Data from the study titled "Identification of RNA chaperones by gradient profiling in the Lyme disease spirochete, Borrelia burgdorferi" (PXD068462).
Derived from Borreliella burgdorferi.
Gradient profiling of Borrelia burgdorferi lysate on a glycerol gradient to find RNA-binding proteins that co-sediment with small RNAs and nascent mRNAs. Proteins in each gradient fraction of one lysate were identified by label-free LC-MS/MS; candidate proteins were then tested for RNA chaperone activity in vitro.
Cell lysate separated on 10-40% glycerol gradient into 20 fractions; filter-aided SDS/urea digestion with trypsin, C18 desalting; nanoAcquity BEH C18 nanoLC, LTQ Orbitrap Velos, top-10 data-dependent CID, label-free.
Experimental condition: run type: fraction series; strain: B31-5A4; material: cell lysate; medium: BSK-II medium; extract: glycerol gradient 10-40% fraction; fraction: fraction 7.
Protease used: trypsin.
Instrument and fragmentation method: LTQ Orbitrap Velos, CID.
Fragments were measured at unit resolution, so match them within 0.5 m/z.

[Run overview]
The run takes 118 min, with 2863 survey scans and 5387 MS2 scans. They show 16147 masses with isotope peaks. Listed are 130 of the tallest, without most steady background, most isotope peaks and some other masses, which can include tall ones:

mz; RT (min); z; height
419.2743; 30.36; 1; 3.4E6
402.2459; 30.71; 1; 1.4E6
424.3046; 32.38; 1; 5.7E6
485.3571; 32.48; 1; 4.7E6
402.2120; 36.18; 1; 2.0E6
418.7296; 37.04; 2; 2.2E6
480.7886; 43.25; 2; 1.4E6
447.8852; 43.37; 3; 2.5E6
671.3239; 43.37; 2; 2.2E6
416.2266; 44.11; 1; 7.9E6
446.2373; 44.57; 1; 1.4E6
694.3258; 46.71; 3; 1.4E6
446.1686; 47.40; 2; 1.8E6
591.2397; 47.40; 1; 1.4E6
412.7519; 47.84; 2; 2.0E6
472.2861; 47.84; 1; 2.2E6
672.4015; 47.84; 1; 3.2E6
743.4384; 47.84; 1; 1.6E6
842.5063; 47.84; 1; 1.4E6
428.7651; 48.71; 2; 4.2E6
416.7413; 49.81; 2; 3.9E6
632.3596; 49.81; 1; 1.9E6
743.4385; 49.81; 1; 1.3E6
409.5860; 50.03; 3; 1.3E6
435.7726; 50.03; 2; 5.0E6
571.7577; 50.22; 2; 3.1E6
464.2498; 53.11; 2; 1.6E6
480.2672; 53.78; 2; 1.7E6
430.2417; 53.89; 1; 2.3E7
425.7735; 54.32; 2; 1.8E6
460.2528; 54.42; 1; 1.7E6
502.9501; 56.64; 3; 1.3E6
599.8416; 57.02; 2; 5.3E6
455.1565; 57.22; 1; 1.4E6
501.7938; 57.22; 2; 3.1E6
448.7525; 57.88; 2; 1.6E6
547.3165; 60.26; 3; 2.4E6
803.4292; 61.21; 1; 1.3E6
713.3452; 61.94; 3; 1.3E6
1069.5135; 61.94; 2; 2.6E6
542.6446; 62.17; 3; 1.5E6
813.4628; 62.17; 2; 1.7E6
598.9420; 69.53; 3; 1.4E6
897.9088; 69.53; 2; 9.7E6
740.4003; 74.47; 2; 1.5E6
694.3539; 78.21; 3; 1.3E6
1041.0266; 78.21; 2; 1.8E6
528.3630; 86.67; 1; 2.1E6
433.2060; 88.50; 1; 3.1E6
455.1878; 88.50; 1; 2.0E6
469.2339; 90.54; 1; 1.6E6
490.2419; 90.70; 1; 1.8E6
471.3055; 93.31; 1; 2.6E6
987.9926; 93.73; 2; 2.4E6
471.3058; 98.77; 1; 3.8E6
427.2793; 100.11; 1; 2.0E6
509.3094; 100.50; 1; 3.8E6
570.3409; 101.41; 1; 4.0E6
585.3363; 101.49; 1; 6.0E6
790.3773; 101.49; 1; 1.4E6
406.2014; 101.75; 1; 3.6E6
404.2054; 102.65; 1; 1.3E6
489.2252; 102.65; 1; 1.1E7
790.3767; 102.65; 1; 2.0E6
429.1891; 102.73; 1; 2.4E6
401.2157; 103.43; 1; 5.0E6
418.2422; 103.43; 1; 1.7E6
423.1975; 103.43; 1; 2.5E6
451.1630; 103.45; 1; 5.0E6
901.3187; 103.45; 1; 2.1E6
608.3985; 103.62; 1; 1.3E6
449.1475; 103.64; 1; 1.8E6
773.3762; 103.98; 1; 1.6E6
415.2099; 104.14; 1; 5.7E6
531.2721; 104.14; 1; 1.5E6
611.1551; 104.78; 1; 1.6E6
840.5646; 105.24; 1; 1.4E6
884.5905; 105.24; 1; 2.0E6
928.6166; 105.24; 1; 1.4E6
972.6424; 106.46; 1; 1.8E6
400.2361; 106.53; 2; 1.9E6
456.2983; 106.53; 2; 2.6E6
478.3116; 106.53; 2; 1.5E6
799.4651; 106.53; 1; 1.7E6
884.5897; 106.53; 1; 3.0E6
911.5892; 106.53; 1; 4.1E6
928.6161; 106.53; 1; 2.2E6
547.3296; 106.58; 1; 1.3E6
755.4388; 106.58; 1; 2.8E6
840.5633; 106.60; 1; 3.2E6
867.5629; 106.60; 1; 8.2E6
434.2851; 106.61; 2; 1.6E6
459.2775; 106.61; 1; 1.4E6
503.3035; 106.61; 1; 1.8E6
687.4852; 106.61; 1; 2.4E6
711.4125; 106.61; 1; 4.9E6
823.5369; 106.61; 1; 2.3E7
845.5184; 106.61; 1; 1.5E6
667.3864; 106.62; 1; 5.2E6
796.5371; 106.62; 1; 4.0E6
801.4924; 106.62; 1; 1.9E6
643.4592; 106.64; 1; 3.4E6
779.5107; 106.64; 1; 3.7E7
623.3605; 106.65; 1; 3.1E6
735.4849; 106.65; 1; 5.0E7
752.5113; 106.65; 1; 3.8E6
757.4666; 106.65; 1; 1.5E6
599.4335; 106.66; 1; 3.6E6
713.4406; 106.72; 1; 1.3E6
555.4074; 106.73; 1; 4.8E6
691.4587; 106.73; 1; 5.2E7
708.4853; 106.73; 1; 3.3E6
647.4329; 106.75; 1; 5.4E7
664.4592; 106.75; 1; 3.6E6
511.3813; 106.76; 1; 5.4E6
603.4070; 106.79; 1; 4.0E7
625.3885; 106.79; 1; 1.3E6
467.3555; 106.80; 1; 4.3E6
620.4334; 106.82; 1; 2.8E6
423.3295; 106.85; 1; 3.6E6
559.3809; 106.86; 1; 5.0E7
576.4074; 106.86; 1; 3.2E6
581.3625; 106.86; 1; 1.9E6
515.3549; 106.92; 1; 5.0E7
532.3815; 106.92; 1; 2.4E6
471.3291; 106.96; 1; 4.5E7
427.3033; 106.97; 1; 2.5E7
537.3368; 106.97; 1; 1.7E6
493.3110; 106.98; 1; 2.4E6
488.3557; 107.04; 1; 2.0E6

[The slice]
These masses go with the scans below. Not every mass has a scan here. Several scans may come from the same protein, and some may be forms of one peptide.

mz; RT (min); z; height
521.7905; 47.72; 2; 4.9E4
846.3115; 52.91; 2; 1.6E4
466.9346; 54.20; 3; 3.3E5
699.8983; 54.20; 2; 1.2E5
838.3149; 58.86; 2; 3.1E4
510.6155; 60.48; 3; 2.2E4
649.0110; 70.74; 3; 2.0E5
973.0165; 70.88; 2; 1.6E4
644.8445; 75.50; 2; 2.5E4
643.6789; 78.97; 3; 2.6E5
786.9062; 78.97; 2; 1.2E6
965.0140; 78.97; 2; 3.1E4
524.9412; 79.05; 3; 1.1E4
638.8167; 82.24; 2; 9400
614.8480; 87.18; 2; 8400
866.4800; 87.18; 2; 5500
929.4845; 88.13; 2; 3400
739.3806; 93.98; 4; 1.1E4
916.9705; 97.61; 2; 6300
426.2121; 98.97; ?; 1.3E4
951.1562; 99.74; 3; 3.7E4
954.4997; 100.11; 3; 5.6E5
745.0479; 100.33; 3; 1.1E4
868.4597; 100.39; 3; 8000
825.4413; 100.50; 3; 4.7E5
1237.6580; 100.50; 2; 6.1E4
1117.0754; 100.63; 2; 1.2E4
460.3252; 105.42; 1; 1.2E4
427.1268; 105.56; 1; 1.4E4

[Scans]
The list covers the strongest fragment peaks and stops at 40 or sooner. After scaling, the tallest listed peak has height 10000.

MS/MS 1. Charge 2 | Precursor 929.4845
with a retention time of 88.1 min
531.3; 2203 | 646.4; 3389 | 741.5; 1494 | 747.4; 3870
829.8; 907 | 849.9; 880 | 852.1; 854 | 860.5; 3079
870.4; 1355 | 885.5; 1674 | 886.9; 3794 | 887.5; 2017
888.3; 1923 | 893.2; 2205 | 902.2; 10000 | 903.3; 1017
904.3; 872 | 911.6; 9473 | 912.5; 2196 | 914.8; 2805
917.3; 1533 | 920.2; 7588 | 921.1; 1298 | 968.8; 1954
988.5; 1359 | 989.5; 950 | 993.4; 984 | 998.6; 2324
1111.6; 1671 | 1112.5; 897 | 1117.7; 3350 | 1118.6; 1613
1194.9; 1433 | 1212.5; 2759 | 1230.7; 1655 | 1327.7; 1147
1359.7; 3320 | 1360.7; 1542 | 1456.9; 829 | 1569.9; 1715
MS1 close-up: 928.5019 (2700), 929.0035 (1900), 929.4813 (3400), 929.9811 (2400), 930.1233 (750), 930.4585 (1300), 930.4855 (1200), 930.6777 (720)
Peak assignments:
m/z 531.3: y4
m/z 646.4: y5
m/z 741.5: b7
m/z 747.4: y6
m/z 860.5: y7
m/z 870.4: b8
m/z 920.2: prec-H2O++
m/z 988.5: y8
m/z 989.5: y8 iso1
m/z 998.6: b9
m/z 1111.6: b10
m/z 1112.5: b10 iso1
m/z 1117.7: y9
m/z 1118.6: y9 iso1
m/z 1230.7: y10
m/z 1327.7: b12
m/z 1359.7: y11
m/z 1360.7: y11 iso1
m/z 1456.9: b13
m/z 1569.9: b14
Proposed sequence: GSIQIEIEQLTDEINR
P(correct): 0.99
Alternative assignments: none found

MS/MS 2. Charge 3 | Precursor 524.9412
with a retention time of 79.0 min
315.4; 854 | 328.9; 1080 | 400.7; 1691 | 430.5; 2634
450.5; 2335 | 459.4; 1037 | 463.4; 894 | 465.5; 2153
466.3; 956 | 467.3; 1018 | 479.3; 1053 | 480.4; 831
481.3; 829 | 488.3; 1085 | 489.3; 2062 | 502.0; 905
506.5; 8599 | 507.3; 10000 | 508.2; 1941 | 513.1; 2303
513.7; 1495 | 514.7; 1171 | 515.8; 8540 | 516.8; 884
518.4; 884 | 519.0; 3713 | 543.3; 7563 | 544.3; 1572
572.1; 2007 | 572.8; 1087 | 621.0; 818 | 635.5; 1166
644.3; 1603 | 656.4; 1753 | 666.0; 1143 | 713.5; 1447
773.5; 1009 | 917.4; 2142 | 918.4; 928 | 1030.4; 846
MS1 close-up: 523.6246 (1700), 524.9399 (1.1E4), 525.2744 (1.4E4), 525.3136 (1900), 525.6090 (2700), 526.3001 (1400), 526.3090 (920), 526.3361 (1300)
Peak assignments:
m/z 315.4: y3
m/z 328.9: y6++
m/z 400.7: y8++
m/z 450.5: b8-H2O++
m/z 459.4: b8++
m/z 465.5: y9++
m/z 515.8: b9++
m/z 519.0: prec-H2O+++
m/z 543.3: y5
m/z 544.3: y5 iso1
m/z 621.0: b11-H2O++
m/z 635.5: y12-H2O++
m/z 644.3: b5 or y12++
m/z 656.4: y6
m/z 713.5: y7
m/z 773.5: b6
m/z 917.4: b8
m/z 918.4: b8 iso1
Proposed sequence: WVNMIESGIIDPAK
P(correct): 0.99
Alternative assignments: none found

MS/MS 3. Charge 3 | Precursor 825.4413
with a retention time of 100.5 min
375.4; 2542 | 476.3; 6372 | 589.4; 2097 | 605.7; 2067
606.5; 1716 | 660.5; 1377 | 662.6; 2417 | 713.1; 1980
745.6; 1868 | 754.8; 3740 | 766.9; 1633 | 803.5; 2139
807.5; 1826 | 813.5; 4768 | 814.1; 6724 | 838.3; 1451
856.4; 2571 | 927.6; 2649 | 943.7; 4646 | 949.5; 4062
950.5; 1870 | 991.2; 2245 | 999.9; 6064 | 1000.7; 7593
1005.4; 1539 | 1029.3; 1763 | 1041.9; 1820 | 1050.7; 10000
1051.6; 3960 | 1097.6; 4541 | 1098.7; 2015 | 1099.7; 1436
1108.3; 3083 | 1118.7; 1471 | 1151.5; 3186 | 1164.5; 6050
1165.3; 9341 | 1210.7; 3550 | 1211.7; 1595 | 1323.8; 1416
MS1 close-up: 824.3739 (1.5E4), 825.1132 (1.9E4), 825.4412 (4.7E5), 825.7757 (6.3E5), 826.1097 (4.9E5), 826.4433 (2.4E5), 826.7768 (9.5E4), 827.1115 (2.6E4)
Peak assignments:
m/z 375.4: y3
m/z 476.3: y4
m/z 589.4: y5
m/z 660.5: y6
m/z 662.6: b14++
m/z 713.1: b15++
m/z 803.5: y7-NH3
m/z 856.4: b9
m/z 927.6: b10
m/z 943.7: b19++
m/z 949.5: y8
m/z 950.5: y8 iso1
m/z 991.2: b20-H2O++
m/z 999.9: b20++
m/z 1029.3: y20-H2O++
m/z 1041.9: b21-H2O++
m/z 1050.7: b21++ or y9
m/z 1097.6: b12
m/z 1098.7: b12 iso1
m/z 1108.3: b22++
m/z 1151.5: y10
m/z 1164.5: b23++
m/z 1210.7: b13
m/z 1211.7: b13 iso1
m/z 1323.8: b14
Proposed sequence: SALQNAASIAGLLLTTEC(cam)AITDIK
P(correct): 0.99
Alternative assignments: none found

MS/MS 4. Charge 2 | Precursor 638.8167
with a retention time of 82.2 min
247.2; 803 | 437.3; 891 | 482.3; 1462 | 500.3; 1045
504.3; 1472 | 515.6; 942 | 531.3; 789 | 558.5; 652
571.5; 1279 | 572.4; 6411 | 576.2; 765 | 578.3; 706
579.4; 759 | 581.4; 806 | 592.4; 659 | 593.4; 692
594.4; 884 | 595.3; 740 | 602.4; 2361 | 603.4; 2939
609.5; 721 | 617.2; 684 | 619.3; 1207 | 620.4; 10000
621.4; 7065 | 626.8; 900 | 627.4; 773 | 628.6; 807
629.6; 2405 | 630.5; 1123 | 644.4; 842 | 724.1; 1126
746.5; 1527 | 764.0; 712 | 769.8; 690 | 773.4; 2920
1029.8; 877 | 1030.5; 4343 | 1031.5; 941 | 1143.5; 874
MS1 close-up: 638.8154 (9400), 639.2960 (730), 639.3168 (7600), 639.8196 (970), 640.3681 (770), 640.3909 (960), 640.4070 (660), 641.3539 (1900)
Peak assignments:
m/z 247.2: y2
m/z 504.3: y5
m/z 531.3: b4
m/z 627.4: b5-NH3
m/z 644.4: b5
m/z 746.5: y7
m/z 773.4: b6
m/z 1030.5: b9
m/z 1031.5: b9 iso1
m/z 1143.5: b10
Proposed sequence: WVNMIESGIID
P(correct): 0.99
Alternative assignments: none found

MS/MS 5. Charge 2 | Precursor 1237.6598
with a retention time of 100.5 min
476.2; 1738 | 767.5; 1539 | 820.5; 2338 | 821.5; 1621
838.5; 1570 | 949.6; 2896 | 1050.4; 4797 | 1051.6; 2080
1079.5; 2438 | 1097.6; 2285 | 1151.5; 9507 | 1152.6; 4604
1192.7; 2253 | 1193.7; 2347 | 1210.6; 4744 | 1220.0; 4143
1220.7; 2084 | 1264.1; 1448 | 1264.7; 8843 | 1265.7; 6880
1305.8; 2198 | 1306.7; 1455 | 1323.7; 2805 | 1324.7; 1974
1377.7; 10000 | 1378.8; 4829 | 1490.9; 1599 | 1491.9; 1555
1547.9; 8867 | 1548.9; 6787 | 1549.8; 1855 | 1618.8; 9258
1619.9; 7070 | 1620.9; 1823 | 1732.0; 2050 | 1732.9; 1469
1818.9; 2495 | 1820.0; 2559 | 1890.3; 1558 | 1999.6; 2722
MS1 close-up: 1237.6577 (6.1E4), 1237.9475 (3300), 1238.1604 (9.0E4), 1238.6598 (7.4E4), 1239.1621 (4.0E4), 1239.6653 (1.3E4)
Same neutral mass as scan 3, in a different charge state and at about the same time. The peaks in common include scan 3's b12, b13, b14, y4, y8 and y10.
Peak assignments:
m/z 476.2: y4
m/z 820.5: y7
m/z 838.5: b9-H2O
m/z 949.6: y8
m/z 1050.4: y9
m/z 1051.6: y9 iso1
m/z 1079.5: b12-H2O
m/z 1097.6: b12
m/z 1151.5: y10
m/z 1152.6: y10 iso1
m/z 1192.7: b13-H2O
m/z 1193.7: b13-NH3
m/z 1210.6: b13
m/z 1264.7: y11
m/z 1265.7: y11 iso1
m/z 1305.8: b14-H2O
m/z 1323.7: b14
m/z 1324.7: b14 iso1
m/z 1377.7: y12
m/z 1378.8: y12 iso1
m/z 1490.9: y13
m/z 1491.9: y13 iso1
m/z 1547.9: y14
m/z 1548.9: y14 iso1
m/z 1618.8: y15
m/z 1619.9: y15 iso1
m/z 1732.0: y16
m/z 1732.9: y16 iso1
m/z 1818.9: y17
m/z 1820.0: y17 iso1
Proposed sequence: SALQNAASIAGLLLTTEC(cam)AITDIK
P(correct): 0.99
Alternative assignments: none found

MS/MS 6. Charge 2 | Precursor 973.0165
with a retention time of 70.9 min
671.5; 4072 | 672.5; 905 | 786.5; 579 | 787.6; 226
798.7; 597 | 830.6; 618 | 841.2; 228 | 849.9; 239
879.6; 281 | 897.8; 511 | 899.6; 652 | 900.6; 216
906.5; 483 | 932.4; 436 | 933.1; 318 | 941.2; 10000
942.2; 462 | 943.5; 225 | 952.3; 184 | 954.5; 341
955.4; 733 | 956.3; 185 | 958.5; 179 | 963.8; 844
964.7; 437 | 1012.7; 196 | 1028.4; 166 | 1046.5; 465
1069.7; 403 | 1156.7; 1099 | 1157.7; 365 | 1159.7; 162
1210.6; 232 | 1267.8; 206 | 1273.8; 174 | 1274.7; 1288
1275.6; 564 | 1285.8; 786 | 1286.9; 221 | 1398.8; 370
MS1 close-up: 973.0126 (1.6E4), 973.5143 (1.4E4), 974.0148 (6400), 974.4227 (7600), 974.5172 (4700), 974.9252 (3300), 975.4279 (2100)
Peak assignments:
m/z 671.5: y6
m/z 672.5: y6 iso1
m/z 786.5: y7
m/z 787.6: y7 iso1
m/z 830.6: y15++
m/z 899.6: y8
m/z 900.6: y8 iso1
m/z 963.8: prec-H2O++
m/z 1012.7: y9
m/z 1046.5: b9
m/z 1069.7: y10
m/z 1156.7: y11
m/z 1157.7: y11 iso1
m/z 1159.7: b10
m/z 1267.8: y12-H2O
m/z 1274.7: b11
m/z 1275.6: b11 iso1
m/z 1285.8: y12
m/z 1286.9: y12 iso1
m/z 1398.8: y13
Proposed sequence: WVNM(ox)IESGIIDPAKVTR
P(correct): 0.99
Alternative assignments: none found

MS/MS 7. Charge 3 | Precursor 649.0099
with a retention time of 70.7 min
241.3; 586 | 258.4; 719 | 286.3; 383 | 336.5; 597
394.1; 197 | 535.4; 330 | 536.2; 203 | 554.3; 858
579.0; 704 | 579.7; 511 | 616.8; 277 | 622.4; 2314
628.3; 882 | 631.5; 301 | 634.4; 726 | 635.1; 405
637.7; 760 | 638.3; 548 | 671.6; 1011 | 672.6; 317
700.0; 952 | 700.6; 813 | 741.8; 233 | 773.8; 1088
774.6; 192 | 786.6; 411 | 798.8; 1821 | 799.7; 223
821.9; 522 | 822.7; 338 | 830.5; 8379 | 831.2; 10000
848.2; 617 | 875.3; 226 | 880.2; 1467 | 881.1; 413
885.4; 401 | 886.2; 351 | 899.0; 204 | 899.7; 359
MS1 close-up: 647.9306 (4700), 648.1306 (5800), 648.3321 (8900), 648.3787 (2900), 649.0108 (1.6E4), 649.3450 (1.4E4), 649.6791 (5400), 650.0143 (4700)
The same neutral mass as scan 6, in a different charge state and at about the same time. The peaks in common include that scan's y6, y8 and y15++.
Peak assignments:
m/z 286.3: b2
m/z 535.4: y10++
m/z 554.3: y15+++
m/z 579.0: y11++
m/z 671.6: y6
m/z 672.6: y6 iso1
m/z 700.0: y13++
m/z 773.8: y14++
m/z 830.5: y15++
m/z 880.2: y16++
m/z 899.7: y8
Proposed sequence: WVNM(ox)IESGIIDPAKVTR
P(correct): 0.99
Alternative assignments: none found

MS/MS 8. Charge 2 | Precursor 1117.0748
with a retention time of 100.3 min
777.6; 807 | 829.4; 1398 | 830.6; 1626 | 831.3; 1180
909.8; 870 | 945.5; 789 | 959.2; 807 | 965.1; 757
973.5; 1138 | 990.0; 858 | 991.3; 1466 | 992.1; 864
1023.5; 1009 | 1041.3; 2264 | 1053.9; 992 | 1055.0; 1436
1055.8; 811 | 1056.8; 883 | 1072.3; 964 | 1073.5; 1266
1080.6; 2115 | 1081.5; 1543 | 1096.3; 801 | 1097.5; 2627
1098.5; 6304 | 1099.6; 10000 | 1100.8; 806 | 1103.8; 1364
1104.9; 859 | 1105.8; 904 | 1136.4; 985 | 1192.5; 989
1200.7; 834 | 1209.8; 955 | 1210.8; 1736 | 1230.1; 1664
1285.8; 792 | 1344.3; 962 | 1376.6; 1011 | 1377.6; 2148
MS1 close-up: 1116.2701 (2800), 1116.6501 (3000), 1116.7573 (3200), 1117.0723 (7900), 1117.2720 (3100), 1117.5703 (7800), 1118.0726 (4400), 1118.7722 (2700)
Compared with scan 5, the neutral mass is about 241.17 Da lighter. Shared peaks include that scan's b12. Shifted by that mass: scan 5's y11 to 1023.5 (y9 here), y12 to 1136.4 (y10 here), y15 to 1377.6 (y13 here).
Peak assignments:
m/z 1023.5: y9
m/z 1097.5: b12
m/z 1136.4: y10
m/z 1192.5: b13-H2O
m/z 1377.6: y13
Proposed sequence: SALQNAASIAGLLLTTEC(cam)AITD
P(correct): 0.60
Alternative assignments: none found

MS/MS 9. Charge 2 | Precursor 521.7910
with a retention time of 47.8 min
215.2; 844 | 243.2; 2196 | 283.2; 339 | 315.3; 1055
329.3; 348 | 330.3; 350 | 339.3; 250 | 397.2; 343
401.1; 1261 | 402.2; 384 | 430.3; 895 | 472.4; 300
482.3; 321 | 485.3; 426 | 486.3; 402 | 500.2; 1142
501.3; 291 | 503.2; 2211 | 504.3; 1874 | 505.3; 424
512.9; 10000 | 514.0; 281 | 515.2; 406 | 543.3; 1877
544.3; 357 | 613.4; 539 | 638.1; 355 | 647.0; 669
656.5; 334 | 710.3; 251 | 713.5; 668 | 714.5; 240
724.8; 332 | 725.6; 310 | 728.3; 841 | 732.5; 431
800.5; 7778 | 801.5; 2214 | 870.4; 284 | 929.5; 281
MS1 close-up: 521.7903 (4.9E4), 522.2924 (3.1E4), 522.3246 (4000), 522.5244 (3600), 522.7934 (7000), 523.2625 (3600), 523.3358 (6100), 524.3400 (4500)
Compared with scan 2, this peptide measures about 530.23 Da lighter. Recurring here: scan 2's y3, y5, y6, y7 and y8++. Shifted by that mass: scan 2's b6 to 243.2 (b2 here).
Peak assignments:
m/z 215.2: a2
m/z 243.2: b2
m/z 315.3: y3
m/z 330.3: b3
m/z 401.1: y8++
m/z 430.3: y4
m/z 482.3: b5-H2O
m/z 500.2: b5
m/z 501.3: b5 iso1
m/z 512.9: prec-H2O++
m/z 543.3: y5
m/z 544.3: y5 iso1
m/z 613.4: b6
m/z 656.5: y6
m/z 710.3: b7-H2O
m/z 713.5: y7
m/z 714.5: y7 iso1
m/z 728.3: b7
m/z 800.5: y8
m/z 801.5: y8 iso1
m/z 929.5: y9
Proposed sequence: IESGIIDPAK
P(correct): 0.99
Alternative assignments: none found

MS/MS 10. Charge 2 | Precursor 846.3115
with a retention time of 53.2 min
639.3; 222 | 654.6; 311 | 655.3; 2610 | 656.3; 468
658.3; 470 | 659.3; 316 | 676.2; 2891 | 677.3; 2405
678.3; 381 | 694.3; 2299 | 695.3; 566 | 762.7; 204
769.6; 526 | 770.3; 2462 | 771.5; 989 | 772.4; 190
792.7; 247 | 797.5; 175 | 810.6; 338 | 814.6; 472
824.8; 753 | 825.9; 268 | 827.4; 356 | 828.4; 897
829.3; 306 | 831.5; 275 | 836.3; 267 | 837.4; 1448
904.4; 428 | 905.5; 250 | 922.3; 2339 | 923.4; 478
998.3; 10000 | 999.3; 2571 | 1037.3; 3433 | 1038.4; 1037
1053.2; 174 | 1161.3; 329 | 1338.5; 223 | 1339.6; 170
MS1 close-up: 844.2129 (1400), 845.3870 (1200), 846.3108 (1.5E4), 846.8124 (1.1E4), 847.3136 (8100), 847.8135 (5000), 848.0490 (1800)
Peak assignments:
m/z 655.3: y6
m/z 656.3: y6 iso1
m/z 676.2: b8-H2O
m/z 694.3: b8
m/z 695.3: b8 iso1
m/z 770.3: y7
m/z 771.5: y7 iso1
m/z 837.4: prec-H2O++
m/z 904.4: b10-H2O
m/z 905.5: b10-H2O iso1
m/z 922.3: b10
m/z 923.4: b10 iso1
m/z 998.3: y9
m/z 999.3: y9 iso1
m/z 1037.3: b11
m/z 1038.4: b11 iso1
m/z 1161.3: y10
m/z 1338.5: b14
m/z 1339.6: b14 iso1
Proposed sequence: NTSGGGGYPMDPGM(ox)GM(ox)M
P(correct): 0.65
Alternative assignments: NTSGGGGYPMDPGM(ox)GMM(ox), 0.20
These differ only in where the modification sits.

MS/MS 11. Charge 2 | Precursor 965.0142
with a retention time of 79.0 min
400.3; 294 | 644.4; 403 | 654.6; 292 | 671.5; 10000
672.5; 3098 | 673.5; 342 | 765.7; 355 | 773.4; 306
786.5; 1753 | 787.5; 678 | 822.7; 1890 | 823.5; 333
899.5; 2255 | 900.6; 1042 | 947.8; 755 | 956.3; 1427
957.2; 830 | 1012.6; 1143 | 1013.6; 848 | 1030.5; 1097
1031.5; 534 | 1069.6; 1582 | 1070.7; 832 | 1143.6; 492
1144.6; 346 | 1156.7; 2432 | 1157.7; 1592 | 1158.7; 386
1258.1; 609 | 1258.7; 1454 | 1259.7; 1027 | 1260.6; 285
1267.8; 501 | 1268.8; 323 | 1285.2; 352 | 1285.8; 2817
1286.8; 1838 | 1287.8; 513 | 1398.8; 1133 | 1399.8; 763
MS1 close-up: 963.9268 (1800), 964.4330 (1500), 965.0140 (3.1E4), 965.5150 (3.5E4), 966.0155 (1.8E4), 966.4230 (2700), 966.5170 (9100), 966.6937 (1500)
Against scan 7, the neutral mass is about 15.99 Da lighter. Shared peaks include scan 7's y6 and y8. Moved by the same mass, divided by the ion's charge: scan 7's y14++ to 765.7, y15++ to 822.7.
Peak assignments:
m/z 400.3: b3
m/z 644.4: b5
m/z 654.6: y6-NH3
m/z 671.5: y6
m/z 672.5: y6 iso1
m/z 765.7: y14++
m/z 773.4: b6
m/z 786.5: y7
m/z 787.5: y7 iso1
m/z 822.7: y15++
m/z 899.5: y8
m/z 900.6: y8 iso1
m/z 956.3: prec-H2O++
m/z 1012.6: y9 or b9-H2O
m/z 1030.5: b9
m/z 1031.5: b9 iso1
m/z 1069.6: y10
m/z 1070.7: y10 iso1
m/z 1143.6: b10
m/z 1144.6: b10 iso1
m/z 1156.7: y11
m/z 1157.7: y11 iso1
m/z 1258.7: b11
m/z 1259.7: b11 iso1
m/z 1267.8: y12-H2O
m/z 1285.8: y12
m/z 1286.8: y12 iso1
m/z 1398.8: y13
m/z 1399.8: y13 iso1
Proposed sequence: WVNMIESGIIDPAKVTR
P(correct): 0.99
Alternative assignments: none found

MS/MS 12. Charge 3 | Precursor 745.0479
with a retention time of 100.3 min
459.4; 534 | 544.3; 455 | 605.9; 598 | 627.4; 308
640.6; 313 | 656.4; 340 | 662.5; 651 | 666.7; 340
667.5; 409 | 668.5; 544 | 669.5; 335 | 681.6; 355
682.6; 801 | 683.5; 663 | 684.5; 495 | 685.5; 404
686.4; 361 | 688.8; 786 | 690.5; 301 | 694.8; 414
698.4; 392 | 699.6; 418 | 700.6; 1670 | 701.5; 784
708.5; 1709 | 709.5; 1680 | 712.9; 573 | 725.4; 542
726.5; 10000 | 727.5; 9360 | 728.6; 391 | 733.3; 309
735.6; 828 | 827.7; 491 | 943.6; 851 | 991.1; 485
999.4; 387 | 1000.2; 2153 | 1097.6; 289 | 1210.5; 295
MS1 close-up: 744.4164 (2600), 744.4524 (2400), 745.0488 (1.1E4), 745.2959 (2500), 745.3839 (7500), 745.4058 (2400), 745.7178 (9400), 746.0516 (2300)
Compared with scan 3, this peptide measures about 241.18 Da lighter. The peaks in common include that scan's b12, b14++, b15++, b19++ and b20++. Shifted by that mass: scan 3's y8 to 708.5 (y6 here).
Peak assignments:
m/z 605.9: b13++
m/z 656.4: b7
m/z 662.5: b14++
m/z 708.5: y6
m/z 712.9: b15++
m/z 725.4: b8-H2O
m/z 726.5: b8-NH3
m/z 943.6: b19++
m/z 1000.2: b20++
m/z 1097.6: b12
Proposed sequence: SALQNAASIAGLLLTTEC(cam)AITD
P(correct): 0.60
Alternative assignments: none found

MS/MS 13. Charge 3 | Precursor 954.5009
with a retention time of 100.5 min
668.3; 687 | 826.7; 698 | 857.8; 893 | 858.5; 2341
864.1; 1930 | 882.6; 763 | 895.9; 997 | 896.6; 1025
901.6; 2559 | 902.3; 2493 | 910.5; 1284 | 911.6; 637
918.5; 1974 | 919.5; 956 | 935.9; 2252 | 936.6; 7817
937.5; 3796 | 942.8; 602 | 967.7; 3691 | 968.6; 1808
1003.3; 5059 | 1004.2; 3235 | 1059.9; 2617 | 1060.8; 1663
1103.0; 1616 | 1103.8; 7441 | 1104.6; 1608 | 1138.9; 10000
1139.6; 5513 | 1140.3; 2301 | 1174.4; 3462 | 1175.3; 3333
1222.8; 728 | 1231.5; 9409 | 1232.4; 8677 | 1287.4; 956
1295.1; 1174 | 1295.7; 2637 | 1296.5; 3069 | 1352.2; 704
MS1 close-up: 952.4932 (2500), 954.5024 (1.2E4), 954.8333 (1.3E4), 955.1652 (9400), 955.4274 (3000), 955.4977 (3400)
Peak assignments:
m/z 668.3: y11++
m/z 864.1: y24+++
m/z 882.6: y15++
m/z 910.5: b10-H2O
m/z 911.6: b10-H2O iso1
m/z 967.7: y17++
m/z 1003.3: y18++
m/z 1059.9: y19++
m/z 1103.0: y20++
m/z 1138.9: y21++
m/z 1174.4: y22++
m/z 1222.8: y23-H2O++
m/z 1231.5: y23++
m/z 1295.7: y24++
m/z 1352.2: y25++
Proposed sequence: SALQN(deam)AASIAGLLLTTEC(cam)AITDIKEEK
P(correct): 0.45
Alternative assignments: SALQ(deam)NAASIAGLLLTTEC(cam)AITDIKEEK, 0.20
These differ only in where the modification sits.

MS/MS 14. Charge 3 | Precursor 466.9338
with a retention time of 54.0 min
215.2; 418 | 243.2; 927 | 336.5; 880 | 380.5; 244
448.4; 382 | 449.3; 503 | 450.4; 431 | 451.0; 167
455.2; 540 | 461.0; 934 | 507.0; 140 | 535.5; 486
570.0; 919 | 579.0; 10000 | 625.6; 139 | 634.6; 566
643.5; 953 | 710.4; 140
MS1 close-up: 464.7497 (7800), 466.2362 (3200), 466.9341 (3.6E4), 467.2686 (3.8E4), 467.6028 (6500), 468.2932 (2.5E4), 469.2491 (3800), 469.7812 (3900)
Peak assignments:
m/z 215.2: a2
m/z 243.2: b2
m/z 336.5: y6++
m/z 461.0: prec-H2O+++
m/z 535.5: y10++
m/z 570.0: y11-H2O++
m/z 579.0: y11++
m/z 634.6: y12-H2O++
m/z 643.5: y12++
Proposed sequence: IESGIIDPAKVTR
P(correct): 0.99
Alternative assignments: none found

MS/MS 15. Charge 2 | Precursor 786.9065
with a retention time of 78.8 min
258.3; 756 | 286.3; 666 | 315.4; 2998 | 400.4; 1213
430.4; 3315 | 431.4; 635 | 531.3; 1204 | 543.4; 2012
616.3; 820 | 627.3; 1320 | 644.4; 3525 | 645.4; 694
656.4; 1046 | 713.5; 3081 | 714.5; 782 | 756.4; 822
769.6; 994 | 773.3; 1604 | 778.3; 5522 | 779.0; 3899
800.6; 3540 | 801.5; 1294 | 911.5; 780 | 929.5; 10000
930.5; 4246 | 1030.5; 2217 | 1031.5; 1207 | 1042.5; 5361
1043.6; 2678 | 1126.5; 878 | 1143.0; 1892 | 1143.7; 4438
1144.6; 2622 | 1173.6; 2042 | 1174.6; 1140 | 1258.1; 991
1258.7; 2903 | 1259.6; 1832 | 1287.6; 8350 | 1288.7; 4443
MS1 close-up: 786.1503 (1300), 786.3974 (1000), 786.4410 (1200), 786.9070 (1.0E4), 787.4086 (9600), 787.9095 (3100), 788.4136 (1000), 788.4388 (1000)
The same neutral mass as scan 2, at another charge and at about the same time. Recurring here: that scan's b6, y3, y5, y6 and y7.
Peak assignments:
m/z 258.3: a2
m/z 286.3: b2
m/z 315.4: y3
m/z 400.4: b3
m/z 430.4: y4
m/z 431.4: y4 iso1
m/z 531.3: b4
m/z 543.4: y5
m/z 616.3: a5
m/z 627.3: b5-NH3
m/z 644.4: b5
m/z 645.4: b5 iso1
m/z 656.4: y6
m/z 713.5: y7
m/z 714.5: y7 iso1
m/z 756.4: b6-NH3
m/z 773.3: b6
m/z 778.3: prec-H2O++
m/z 800.6: y8
m/z 801.5: y8 iso1
m/z 911.5: y9-H2O
m/z 929.5: y9
m/z 930.5: y9 iso1
m/z 1030.5: b9
m/z 1031.5: b9 iso1
m/z 1042.5: y10
m/z 1043.6: y10 iso1
m/z 1126.5: b10-NH3
m/z 1143.7: b10
m/z 1144.6: b10 iso1
m/z 1173.6: y11
m/z 1174.6: y11 iso1
m/z 1258.7: b11
m/z 1259.6: b11 iso1
m/z 1287.6: y12
m/z 1288.7: y12 iso1
Proposed sequence: WVNMIESGIIDPAK
P(correct): 0.99
Alternative assignments: none found

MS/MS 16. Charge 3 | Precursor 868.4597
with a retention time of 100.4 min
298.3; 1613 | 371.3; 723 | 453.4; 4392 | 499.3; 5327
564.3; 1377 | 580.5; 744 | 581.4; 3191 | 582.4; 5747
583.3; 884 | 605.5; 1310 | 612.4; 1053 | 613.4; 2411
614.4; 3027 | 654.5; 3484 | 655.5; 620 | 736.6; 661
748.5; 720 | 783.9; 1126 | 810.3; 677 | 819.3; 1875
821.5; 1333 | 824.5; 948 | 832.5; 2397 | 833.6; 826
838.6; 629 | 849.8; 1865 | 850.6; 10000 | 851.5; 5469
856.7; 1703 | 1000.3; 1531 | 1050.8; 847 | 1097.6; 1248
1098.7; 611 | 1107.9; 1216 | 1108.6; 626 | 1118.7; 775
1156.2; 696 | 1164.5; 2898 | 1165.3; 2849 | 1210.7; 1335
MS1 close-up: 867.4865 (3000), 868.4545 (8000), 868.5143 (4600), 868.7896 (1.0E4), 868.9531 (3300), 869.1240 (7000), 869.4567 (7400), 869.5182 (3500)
Relative to scan 5, this peptide measures about 129.05 Da heavier. The peaks in common include that scan's b12 and b13. Moved by the same mass: scan 5's y4 to 605.5 (y5 here).
Peak assignments:
m/z 371.3: y3-H2O
m/z 605.5: y5
m/z 819.3: b17-H2O++
m/z 838.6: b9-H2O
m/z 856.7: b9
m/z 1000.3: b20++
m/z 1050.8: b21++
m/z 1097.6: b12
m/z 1098.7: b12 iso1
m/z 1210.7: b13
Proposed sequence: SALQNAASIAGLLLTTEC(cam)AITDIKE
P(correct): 0.90
Alternative assignments: none found

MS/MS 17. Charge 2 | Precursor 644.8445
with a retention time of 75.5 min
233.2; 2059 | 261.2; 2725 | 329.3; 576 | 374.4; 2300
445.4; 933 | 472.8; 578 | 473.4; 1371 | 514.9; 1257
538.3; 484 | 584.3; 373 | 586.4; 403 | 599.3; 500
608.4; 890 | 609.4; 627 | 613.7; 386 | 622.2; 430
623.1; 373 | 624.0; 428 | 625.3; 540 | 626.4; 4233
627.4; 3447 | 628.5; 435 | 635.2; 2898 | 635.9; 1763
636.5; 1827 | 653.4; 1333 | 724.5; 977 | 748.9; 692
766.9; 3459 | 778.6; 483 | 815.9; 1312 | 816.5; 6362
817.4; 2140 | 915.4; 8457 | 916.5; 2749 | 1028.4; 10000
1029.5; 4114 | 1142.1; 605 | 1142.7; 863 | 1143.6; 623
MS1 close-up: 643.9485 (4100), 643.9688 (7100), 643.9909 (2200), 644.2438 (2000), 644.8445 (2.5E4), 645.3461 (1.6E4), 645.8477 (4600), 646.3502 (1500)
Peak assignments:
m/z 233.2: a2
m/z 261.2: b2
m/z 374.4: b3
m/z 445.4: a4
m/z 473.4: b4
m/z 514.9: y8++
m/z 538.3: y4
m/z 635.9: prec-H2O++
m/z 653.4: y5
m/z 816.5: y6
m/z 817.4: y6 iso1
m/z 915.4: y7
m/z 916.5: y7 iso1
m/z 1028.4: y8
m/z 1029.5: y8 iso1
m/z 1142.7: b9
m/z 1143.6: b9 iso1
Proposed sequence: FLIVYDEYVK
P(correct): 0.99
Alternative assignments: none found

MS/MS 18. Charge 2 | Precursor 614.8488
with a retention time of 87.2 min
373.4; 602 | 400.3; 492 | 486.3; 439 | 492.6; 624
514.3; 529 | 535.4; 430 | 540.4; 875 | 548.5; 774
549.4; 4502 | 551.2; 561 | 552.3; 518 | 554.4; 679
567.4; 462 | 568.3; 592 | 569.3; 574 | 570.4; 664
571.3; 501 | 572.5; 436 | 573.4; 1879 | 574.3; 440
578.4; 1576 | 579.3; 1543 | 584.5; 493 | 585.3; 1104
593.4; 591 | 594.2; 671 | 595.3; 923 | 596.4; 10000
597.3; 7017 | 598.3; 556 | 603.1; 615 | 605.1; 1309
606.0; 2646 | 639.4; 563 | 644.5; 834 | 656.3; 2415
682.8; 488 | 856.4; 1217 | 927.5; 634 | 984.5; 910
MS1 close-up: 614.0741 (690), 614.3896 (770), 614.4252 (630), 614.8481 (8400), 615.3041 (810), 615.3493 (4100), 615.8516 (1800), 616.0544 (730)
Peak assignments:
m/z 400.3: b4
m/z 514.3: b5
m/z 567.4: b6-H2O
m/z 568.3: b6-NH3
m/z 573.4: y6
m/z 574.3: y6 iso1
m/z 585.3: b6
m/z 606.0: prec-H2O++
m/z 639.4: b7-NH3
m/z 644.5: y7
m/z 656.3: b7
m/z 856.4: b9
m/z 927.5: b10
m/z 984.5: b11
Proposed sequence: SALQNAASIAGLL
P(correct): 0.99
Alternative assignments: none found

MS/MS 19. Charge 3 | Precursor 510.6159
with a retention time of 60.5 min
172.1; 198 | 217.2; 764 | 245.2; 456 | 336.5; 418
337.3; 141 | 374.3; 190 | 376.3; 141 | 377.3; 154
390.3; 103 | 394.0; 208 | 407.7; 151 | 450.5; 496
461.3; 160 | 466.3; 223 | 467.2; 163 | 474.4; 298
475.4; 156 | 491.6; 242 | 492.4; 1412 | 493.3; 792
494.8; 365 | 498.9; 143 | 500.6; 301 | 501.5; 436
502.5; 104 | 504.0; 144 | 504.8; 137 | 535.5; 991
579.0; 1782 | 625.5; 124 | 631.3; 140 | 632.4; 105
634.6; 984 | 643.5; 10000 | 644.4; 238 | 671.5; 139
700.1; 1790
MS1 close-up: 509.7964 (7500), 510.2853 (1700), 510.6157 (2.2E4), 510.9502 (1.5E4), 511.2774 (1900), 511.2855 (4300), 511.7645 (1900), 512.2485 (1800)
Compared with scan 14, the neutral mass is about 131.05 Da heavier. Shared peaks include that scan's y6++, y10++, y11++ and y12++.
Peak assignments:
m/z 217.2: a2
m/z 245.2: b2
m/z 336.5: y6++
m/z 394.0: y7++
m/z 450.5: y8++
m/z 535.5: y10++
m/z 579.0: y11++
m/z 634.6: y12-H2O++
m/z 643.5: y12++
m/z 700.1: y13++
Proposed sequence: MIESGIIDPAKVTR
P(correct): 0.99
Alternative assignments: none found

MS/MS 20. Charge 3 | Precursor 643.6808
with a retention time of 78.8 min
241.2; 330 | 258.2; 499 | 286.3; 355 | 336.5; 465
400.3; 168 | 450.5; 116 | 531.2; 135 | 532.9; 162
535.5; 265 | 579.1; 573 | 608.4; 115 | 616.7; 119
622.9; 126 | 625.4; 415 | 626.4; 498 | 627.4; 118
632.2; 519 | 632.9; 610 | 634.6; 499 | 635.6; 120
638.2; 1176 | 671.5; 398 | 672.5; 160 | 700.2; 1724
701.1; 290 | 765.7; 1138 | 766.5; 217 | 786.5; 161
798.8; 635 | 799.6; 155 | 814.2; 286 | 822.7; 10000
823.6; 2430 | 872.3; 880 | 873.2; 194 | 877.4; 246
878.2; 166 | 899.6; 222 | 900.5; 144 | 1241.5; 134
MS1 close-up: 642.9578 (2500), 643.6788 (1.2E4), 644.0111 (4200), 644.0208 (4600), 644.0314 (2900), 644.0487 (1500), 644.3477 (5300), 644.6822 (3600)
Same neutral mass as scan 11, at another charge and at about the same time. Recurring here: scan 11's y6, y8, y14++ and y15++.
Peak assignments:
m/z 286.3: b2
m/z 336.5: y6++
m/z 535.5: y10++
m/z 579.1: y11++
m/z 626.4: b5-H2O
m/z 627.4: b5-H2O iso1
m/z 634.6: y12-H2O++
m/z 671.5: y6
m/z 672.5: y6 iso1
m/z 700.2: y13++
m/z 765.7: y14++
m/z 822.7: y15++
m/z 872.3: y16++
m/z 899.6: y8
m/z 900.5: y8 iso1
Proposed sequence: WVNMIESGIIDPAKVTR
P(correct): 0.99
Alternative assignments: none found

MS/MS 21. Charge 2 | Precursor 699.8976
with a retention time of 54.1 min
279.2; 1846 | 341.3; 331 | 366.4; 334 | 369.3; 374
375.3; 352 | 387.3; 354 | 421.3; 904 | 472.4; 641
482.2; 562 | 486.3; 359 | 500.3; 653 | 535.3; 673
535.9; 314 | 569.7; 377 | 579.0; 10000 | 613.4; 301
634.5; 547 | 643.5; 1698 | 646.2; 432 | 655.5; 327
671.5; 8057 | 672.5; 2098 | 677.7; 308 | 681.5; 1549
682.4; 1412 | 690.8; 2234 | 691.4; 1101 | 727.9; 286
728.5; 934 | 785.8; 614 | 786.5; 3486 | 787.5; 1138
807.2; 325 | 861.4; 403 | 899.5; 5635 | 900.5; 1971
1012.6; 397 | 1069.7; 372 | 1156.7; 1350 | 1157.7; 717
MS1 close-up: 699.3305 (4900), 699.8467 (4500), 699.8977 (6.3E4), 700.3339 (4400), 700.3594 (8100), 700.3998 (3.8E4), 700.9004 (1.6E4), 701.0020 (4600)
The same neutral mass as scan 14, at another charge and at about the same time. The peaks in common include that scan's y10++, y11++ and y12++.
Peak assignments:
m/z 369.3: b4-H2O
m/z 375.3: y3
m/z 387.3: b4
m/z 472.4: a5
m/z 482.2: b5-H2O
m/z 486.3: y4-NH3
m/z 500.3: b5
m/z 535.3: y10++
m/z 579.0: y11++
m/z 613.4: b6
m/z 643.5: y12++
m/z 671.5: y6
m/z 672.5: y6 iso1
m/z 690.8: prec-H2O++
m/z 728.5: b7
m/z 786.5: y7
m/z 787.5: y7 iso1
m/z 899.5: y8
m/z 900.5: y8 iso1
m/z 1012.6: y9
m/z 1069.7: y10
m/z 1156.7: y11
m/z 1157.7: y11 iso1
Proposed sequence: IESGIIDPAKVTR
P(correct): 0.99
Alternative assignments: none found

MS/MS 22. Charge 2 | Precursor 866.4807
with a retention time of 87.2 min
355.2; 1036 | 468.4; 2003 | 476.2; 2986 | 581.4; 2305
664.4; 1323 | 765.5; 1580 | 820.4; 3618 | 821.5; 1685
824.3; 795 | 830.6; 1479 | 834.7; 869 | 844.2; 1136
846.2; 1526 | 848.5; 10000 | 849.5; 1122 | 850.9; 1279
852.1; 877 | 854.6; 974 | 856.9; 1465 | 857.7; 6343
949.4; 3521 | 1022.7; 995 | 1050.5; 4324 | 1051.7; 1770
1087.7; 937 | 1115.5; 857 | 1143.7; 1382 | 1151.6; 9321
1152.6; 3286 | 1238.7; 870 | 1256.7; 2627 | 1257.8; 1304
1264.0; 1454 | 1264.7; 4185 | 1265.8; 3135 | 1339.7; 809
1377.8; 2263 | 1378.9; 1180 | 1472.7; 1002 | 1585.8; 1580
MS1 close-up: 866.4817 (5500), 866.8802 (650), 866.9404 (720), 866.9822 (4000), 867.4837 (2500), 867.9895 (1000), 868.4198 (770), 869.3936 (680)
Against scan 3, this peptide measures about 742.36 Da lighter. Recurring here: that scan's y4, y8 and y10. Moved by the same mass: that scan's b12 to 355.2 (b4 here), b13 to 468.4 (b5 here), b14 to 581.4 (b6 here).
Peak assignments:
m/z 355.2: b4
m/z 468.4: b5
m/z 476.2: y4
m/z 581.4: b6
m/z 664.4: b7-H2O
m/z 765.5: b8-H2O
m/z 820.4: y7
m/z 821.5: y7 iso1
m/z 857.7: prec-H2O++
m/z 949.4: y8
m/z 1050.5: y9
m/z 1051.7: y9 iso1
m/z 1143.7: b11
m/z 1151.6: y10
m/z 1152.6: y10 iso1
m/z 1238.7: b12-H2O
m/z 1256.7: b12
m/z 1257.8: b12 iso1
m/z 1264.7: y11
m/z 1265.8: y11 iso1
m/z 1339.7: b13-H2O
m/z 1377.8: y12
m/z 1378.9: y12 iso1
m/z 1472.7: b14
m/z 1585.8: b15
Proposed sequence: IAGLLLTTEC(cam)AITDIK
P(correct): 0.99
Alternative assignments: none found

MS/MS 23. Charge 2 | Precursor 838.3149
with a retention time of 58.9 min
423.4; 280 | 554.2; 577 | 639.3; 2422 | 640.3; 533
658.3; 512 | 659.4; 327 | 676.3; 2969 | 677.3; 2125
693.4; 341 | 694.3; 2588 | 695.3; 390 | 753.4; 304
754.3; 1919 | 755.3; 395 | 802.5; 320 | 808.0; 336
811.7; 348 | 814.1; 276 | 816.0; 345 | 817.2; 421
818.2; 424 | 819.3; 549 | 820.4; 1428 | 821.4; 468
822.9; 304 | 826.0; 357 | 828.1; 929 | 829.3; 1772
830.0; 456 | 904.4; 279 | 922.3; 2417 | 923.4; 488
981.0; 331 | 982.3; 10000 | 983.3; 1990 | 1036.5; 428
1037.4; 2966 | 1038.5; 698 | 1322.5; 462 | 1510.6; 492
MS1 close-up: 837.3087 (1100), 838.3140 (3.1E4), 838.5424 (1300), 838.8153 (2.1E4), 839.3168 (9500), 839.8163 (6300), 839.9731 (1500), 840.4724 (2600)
Peak assignments:
m/z 639.3: y6
m/z 640.3: y6 iso1
m/z 676.3: b8-H2O
m/z 694.3: b8
m/z 695.3: b8 iso1
m/z 754.3: y7
m/z 755.3: y7 iso1
m/z 829.3: prec-H2O++
m/z 904.4: b10-H2O
m/z 922.3: b10
m/z 923.4: b10 iso1
m/z 982.3: y9
m/z 983.3: y9 iso1
m/z 1037.4: b11
m/z 1038.5: b11 iso1
m/z 1322.5: b14
m/z 1510.6: b16
Proposed sequence: NTSGGGGYPMDPGMGMM(ox)
P(correct): 0.70
Alternative assignments: NTSGGGGYPMDPGMGM(ox)M, 0.20
These differ only in where the modification sits.

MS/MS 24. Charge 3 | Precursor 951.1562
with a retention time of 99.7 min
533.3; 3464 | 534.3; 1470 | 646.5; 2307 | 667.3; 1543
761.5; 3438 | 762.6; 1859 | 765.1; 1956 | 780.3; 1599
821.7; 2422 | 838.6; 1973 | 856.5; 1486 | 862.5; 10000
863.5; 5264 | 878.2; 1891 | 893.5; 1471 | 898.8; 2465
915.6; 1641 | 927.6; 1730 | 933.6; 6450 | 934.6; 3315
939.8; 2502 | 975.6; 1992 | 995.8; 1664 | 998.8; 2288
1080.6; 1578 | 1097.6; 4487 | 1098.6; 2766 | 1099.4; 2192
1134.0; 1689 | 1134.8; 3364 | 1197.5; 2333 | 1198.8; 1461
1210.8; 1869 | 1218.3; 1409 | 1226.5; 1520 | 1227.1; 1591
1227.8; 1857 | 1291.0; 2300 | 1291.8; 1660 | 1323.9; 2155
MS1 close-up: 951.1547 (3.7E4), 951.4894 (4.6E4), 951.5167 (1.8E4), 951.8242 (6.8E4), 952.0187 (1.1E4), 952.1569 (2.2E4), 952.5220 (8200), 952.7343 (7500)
Compared with scan 16, this peptide measures about 248.09 Da heavier. The peaks in common include scan 16's b9, b12 and b13.
Peak assignments:
m/z 533.3: y4
m/z 534.3: y4 iso1
m/z 646.5: y5
m/z 761.5: y6
m/z 762.6: y6 iso1
m/z 765.1: y13++
m/z 780.3: y22+++
m/z 821.7: y14++
m/z 838.6: b9-H2O
m/z 856.5: b9
m/z 862.5: y7
m/z 863.5: y7 iso1
m/z 878.2: y15++
m/z 898.8: y25+++
m/z 927.6: b10
m/z 975.6: y8
m/z 995.8: b20++
m/z 998.8: y18++
m/z 1080.6: b12-NH3
m/z 1097.6: b12
m/z 1197.5: y10
m/z 1210.8: b13
m/z 1291.0: y24++
m/z 1323.9: b14
Proposed sequence: SALQNAASIAGLLLTTEC(triox)AITDIKEEK
P(correct): 0.85
Alternative assignments: none found

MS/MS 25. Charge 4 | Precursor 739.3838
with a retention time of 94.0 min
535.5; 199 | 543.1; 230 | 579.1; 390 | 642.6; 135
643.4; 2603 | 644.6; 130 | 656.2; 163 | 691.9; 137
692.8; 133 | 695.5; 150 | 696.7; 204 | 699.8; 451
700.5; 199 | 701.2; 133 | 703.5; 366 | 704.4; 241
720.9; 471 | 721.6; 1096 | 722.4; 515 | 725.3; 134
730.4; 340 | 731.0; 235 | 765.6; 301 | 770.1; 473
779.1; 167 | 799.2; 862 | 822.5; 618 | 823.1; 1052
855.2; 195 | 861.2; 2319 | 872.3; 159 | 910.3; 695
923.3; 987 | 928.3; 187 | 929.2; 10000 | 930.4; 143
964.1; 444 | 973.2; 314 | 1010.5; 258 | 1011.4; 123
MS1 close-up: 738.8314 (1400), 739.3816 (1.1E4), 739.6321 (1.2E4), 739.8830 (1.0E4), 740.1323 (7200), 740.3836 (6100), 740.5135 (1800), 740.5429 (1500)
Relative to scan 20, the neutral mass is about 1025.49 Da heavier. Shared peaks include that scan's y11++, y13++ and y14++.
Peak assignments:
m/z 579.1: y11++
m/z 699.8: y13++
m/z 765.6: y14++
m/z 799.2: y21+++
m/z 861.2: y23+++ or b24+++
m/z 929.2: y25+++
m/z 973.2: y17++
m/z 1010.5: b10
m/z 1011.4: b10 iso1
Proposed sequence: GLGFDASSFKW(ox)VNMIESGIIDPAKVTR
P(correct): 0.55
Alternative assignments: GLGFDASSFKWVNM(ox)IESGIIDPAKVTR, 0.40
These differ only in where the modification sits.

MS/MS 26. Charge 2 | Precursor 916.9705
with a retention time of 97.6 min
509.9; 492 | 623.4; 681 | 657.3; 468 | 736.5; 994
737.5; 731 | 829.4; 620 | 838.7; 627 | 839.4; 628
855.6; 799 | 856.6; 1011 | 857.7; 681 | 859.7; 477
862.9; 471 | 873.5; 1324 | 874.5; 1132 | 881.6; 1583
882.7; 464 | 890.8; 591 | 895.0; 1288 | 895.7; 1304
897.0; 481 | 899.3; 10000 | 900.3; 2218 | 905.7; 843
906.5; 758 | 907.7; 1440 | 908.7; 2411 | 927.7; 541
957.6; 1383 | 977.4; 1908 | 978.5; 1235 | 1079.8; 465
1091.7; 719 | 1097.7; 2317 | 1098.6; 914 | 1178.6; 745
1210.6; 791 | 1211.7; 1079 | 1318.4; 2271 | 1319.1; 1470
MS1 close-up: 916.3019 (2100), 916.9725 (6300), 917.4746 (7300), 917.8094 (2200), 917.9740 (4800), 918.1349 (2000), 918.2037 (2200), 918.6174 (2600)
Relative to scan 3, the neutral mass is about 641.38 Da lighter. Shared peaks include that scan's b9, b10, b12 and b13.
Peak assignments:
m/z 623.4: y5
m/z 736.5: y6
m/z 838.7: b9-H2O
m/z 839.4: b9-NH3
m/z 856.6: b9
m/z 857.7: b9 iso1
m/z 906.5: y8
m/z 927.7: b10
m/z 1097.7: b12
m/z 1098.6: b12 iso1
m/z 1210.6: b13
Proposed sequence: SALQNAASIAGLLLTTEC(cam)
P(correct): 0.90
Alternative assignments: none found

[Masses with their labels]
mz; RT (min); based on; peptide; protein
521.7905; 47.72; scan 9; IESGIIDPAK; groEL
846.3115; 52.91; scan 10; NTSGGGGYPMDPGM(ox)GM(ox)M (site uncertain); groEL
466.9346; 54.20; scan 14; IESGIIDPAKVTR; groEL
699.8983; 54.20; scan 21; IESGIIDPAKVTR; groEL
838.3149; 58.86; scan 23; NTSGGGGYPMDPGMGMM(ox) (site uncertain); groEL
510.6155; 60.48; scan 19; MIESGIIDPAKVTR; groEL
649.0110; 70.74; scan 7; WVNM(ox)IESGIIDPAKVTR; groEL
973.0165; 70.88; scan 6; WVNM(ox)IESGIIDPAKVTR; groEL
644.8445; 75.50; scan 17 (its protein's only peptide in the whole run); FLIVYDEYVK; PF-32 protein (H7C7P5) (rests on one peptide)
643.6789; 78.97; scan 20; WVNMIESGIIDPAKVTR; groEL
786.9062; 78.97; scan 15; WVNMIESGIIDPAK; groEL
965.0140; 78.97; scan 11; WVNMIESGIIDPAKVTR; groEL
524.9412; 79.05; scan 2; WVNMIESGIIDPAK; groEL
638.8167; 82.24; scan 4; WVNMIESGIID; groEL
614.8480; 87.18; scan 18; SALQNAASIAGLL; groEL
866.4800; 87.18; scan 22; IAGLLLTTEC(cam)AITDIK; groEL
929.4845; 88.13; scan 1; GSIQIEIEQLTDEINR; fla
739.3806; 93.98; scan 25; GLGFDASSFKW(ox)VNMIESGIIDPAKVTR (site uncertain); groEL
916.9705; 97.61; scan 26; SALQNAASIAGLLLTTEC(cam); groEL
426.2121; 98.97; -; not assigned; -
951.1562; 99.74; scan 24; SALQNAASIAGLLLTTEC(triox)AITDIKEEK; groEL
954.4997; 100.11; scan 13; SALQN(deam)AASIAGLLLTTEC(cam)AITDIKEEK (only a guess); groEL, if the peptide is right
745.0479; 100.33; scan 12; SALQNAASIAGLLLTTEC(cam)AITD (uncertain); groEL, if the peptide is right
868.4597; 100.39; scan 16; SALQNAASIAGLLLTTEC(cam)AITDIKE; groEL
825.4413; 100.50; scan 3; SALQNAASIAGLLLTTEC(cam)AITDIK; groEL
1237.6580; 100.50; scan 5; SALQNAASIAGLLLTTEC(cam)AITDIK; groEL
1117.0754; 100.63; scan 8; SALQNAASIAGLLLTTEC(cam)AITD (uncertain); groEL, if the peptide is right
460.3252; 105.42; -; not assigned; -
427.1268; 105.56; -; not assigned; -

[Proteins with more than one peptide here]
- Scans 2, 3, 4, 5, 6, 7, 9, 10, 11, 14, 15, 16, 18, 19, 20, 21, 22, 23, 24, 25 and 26: 14 peptides of Chaperonin GroEL (groEL, P0C923). These scans cover residues 475-545 of its 545 residues. Scans 8, 12 and 13 may belong here too.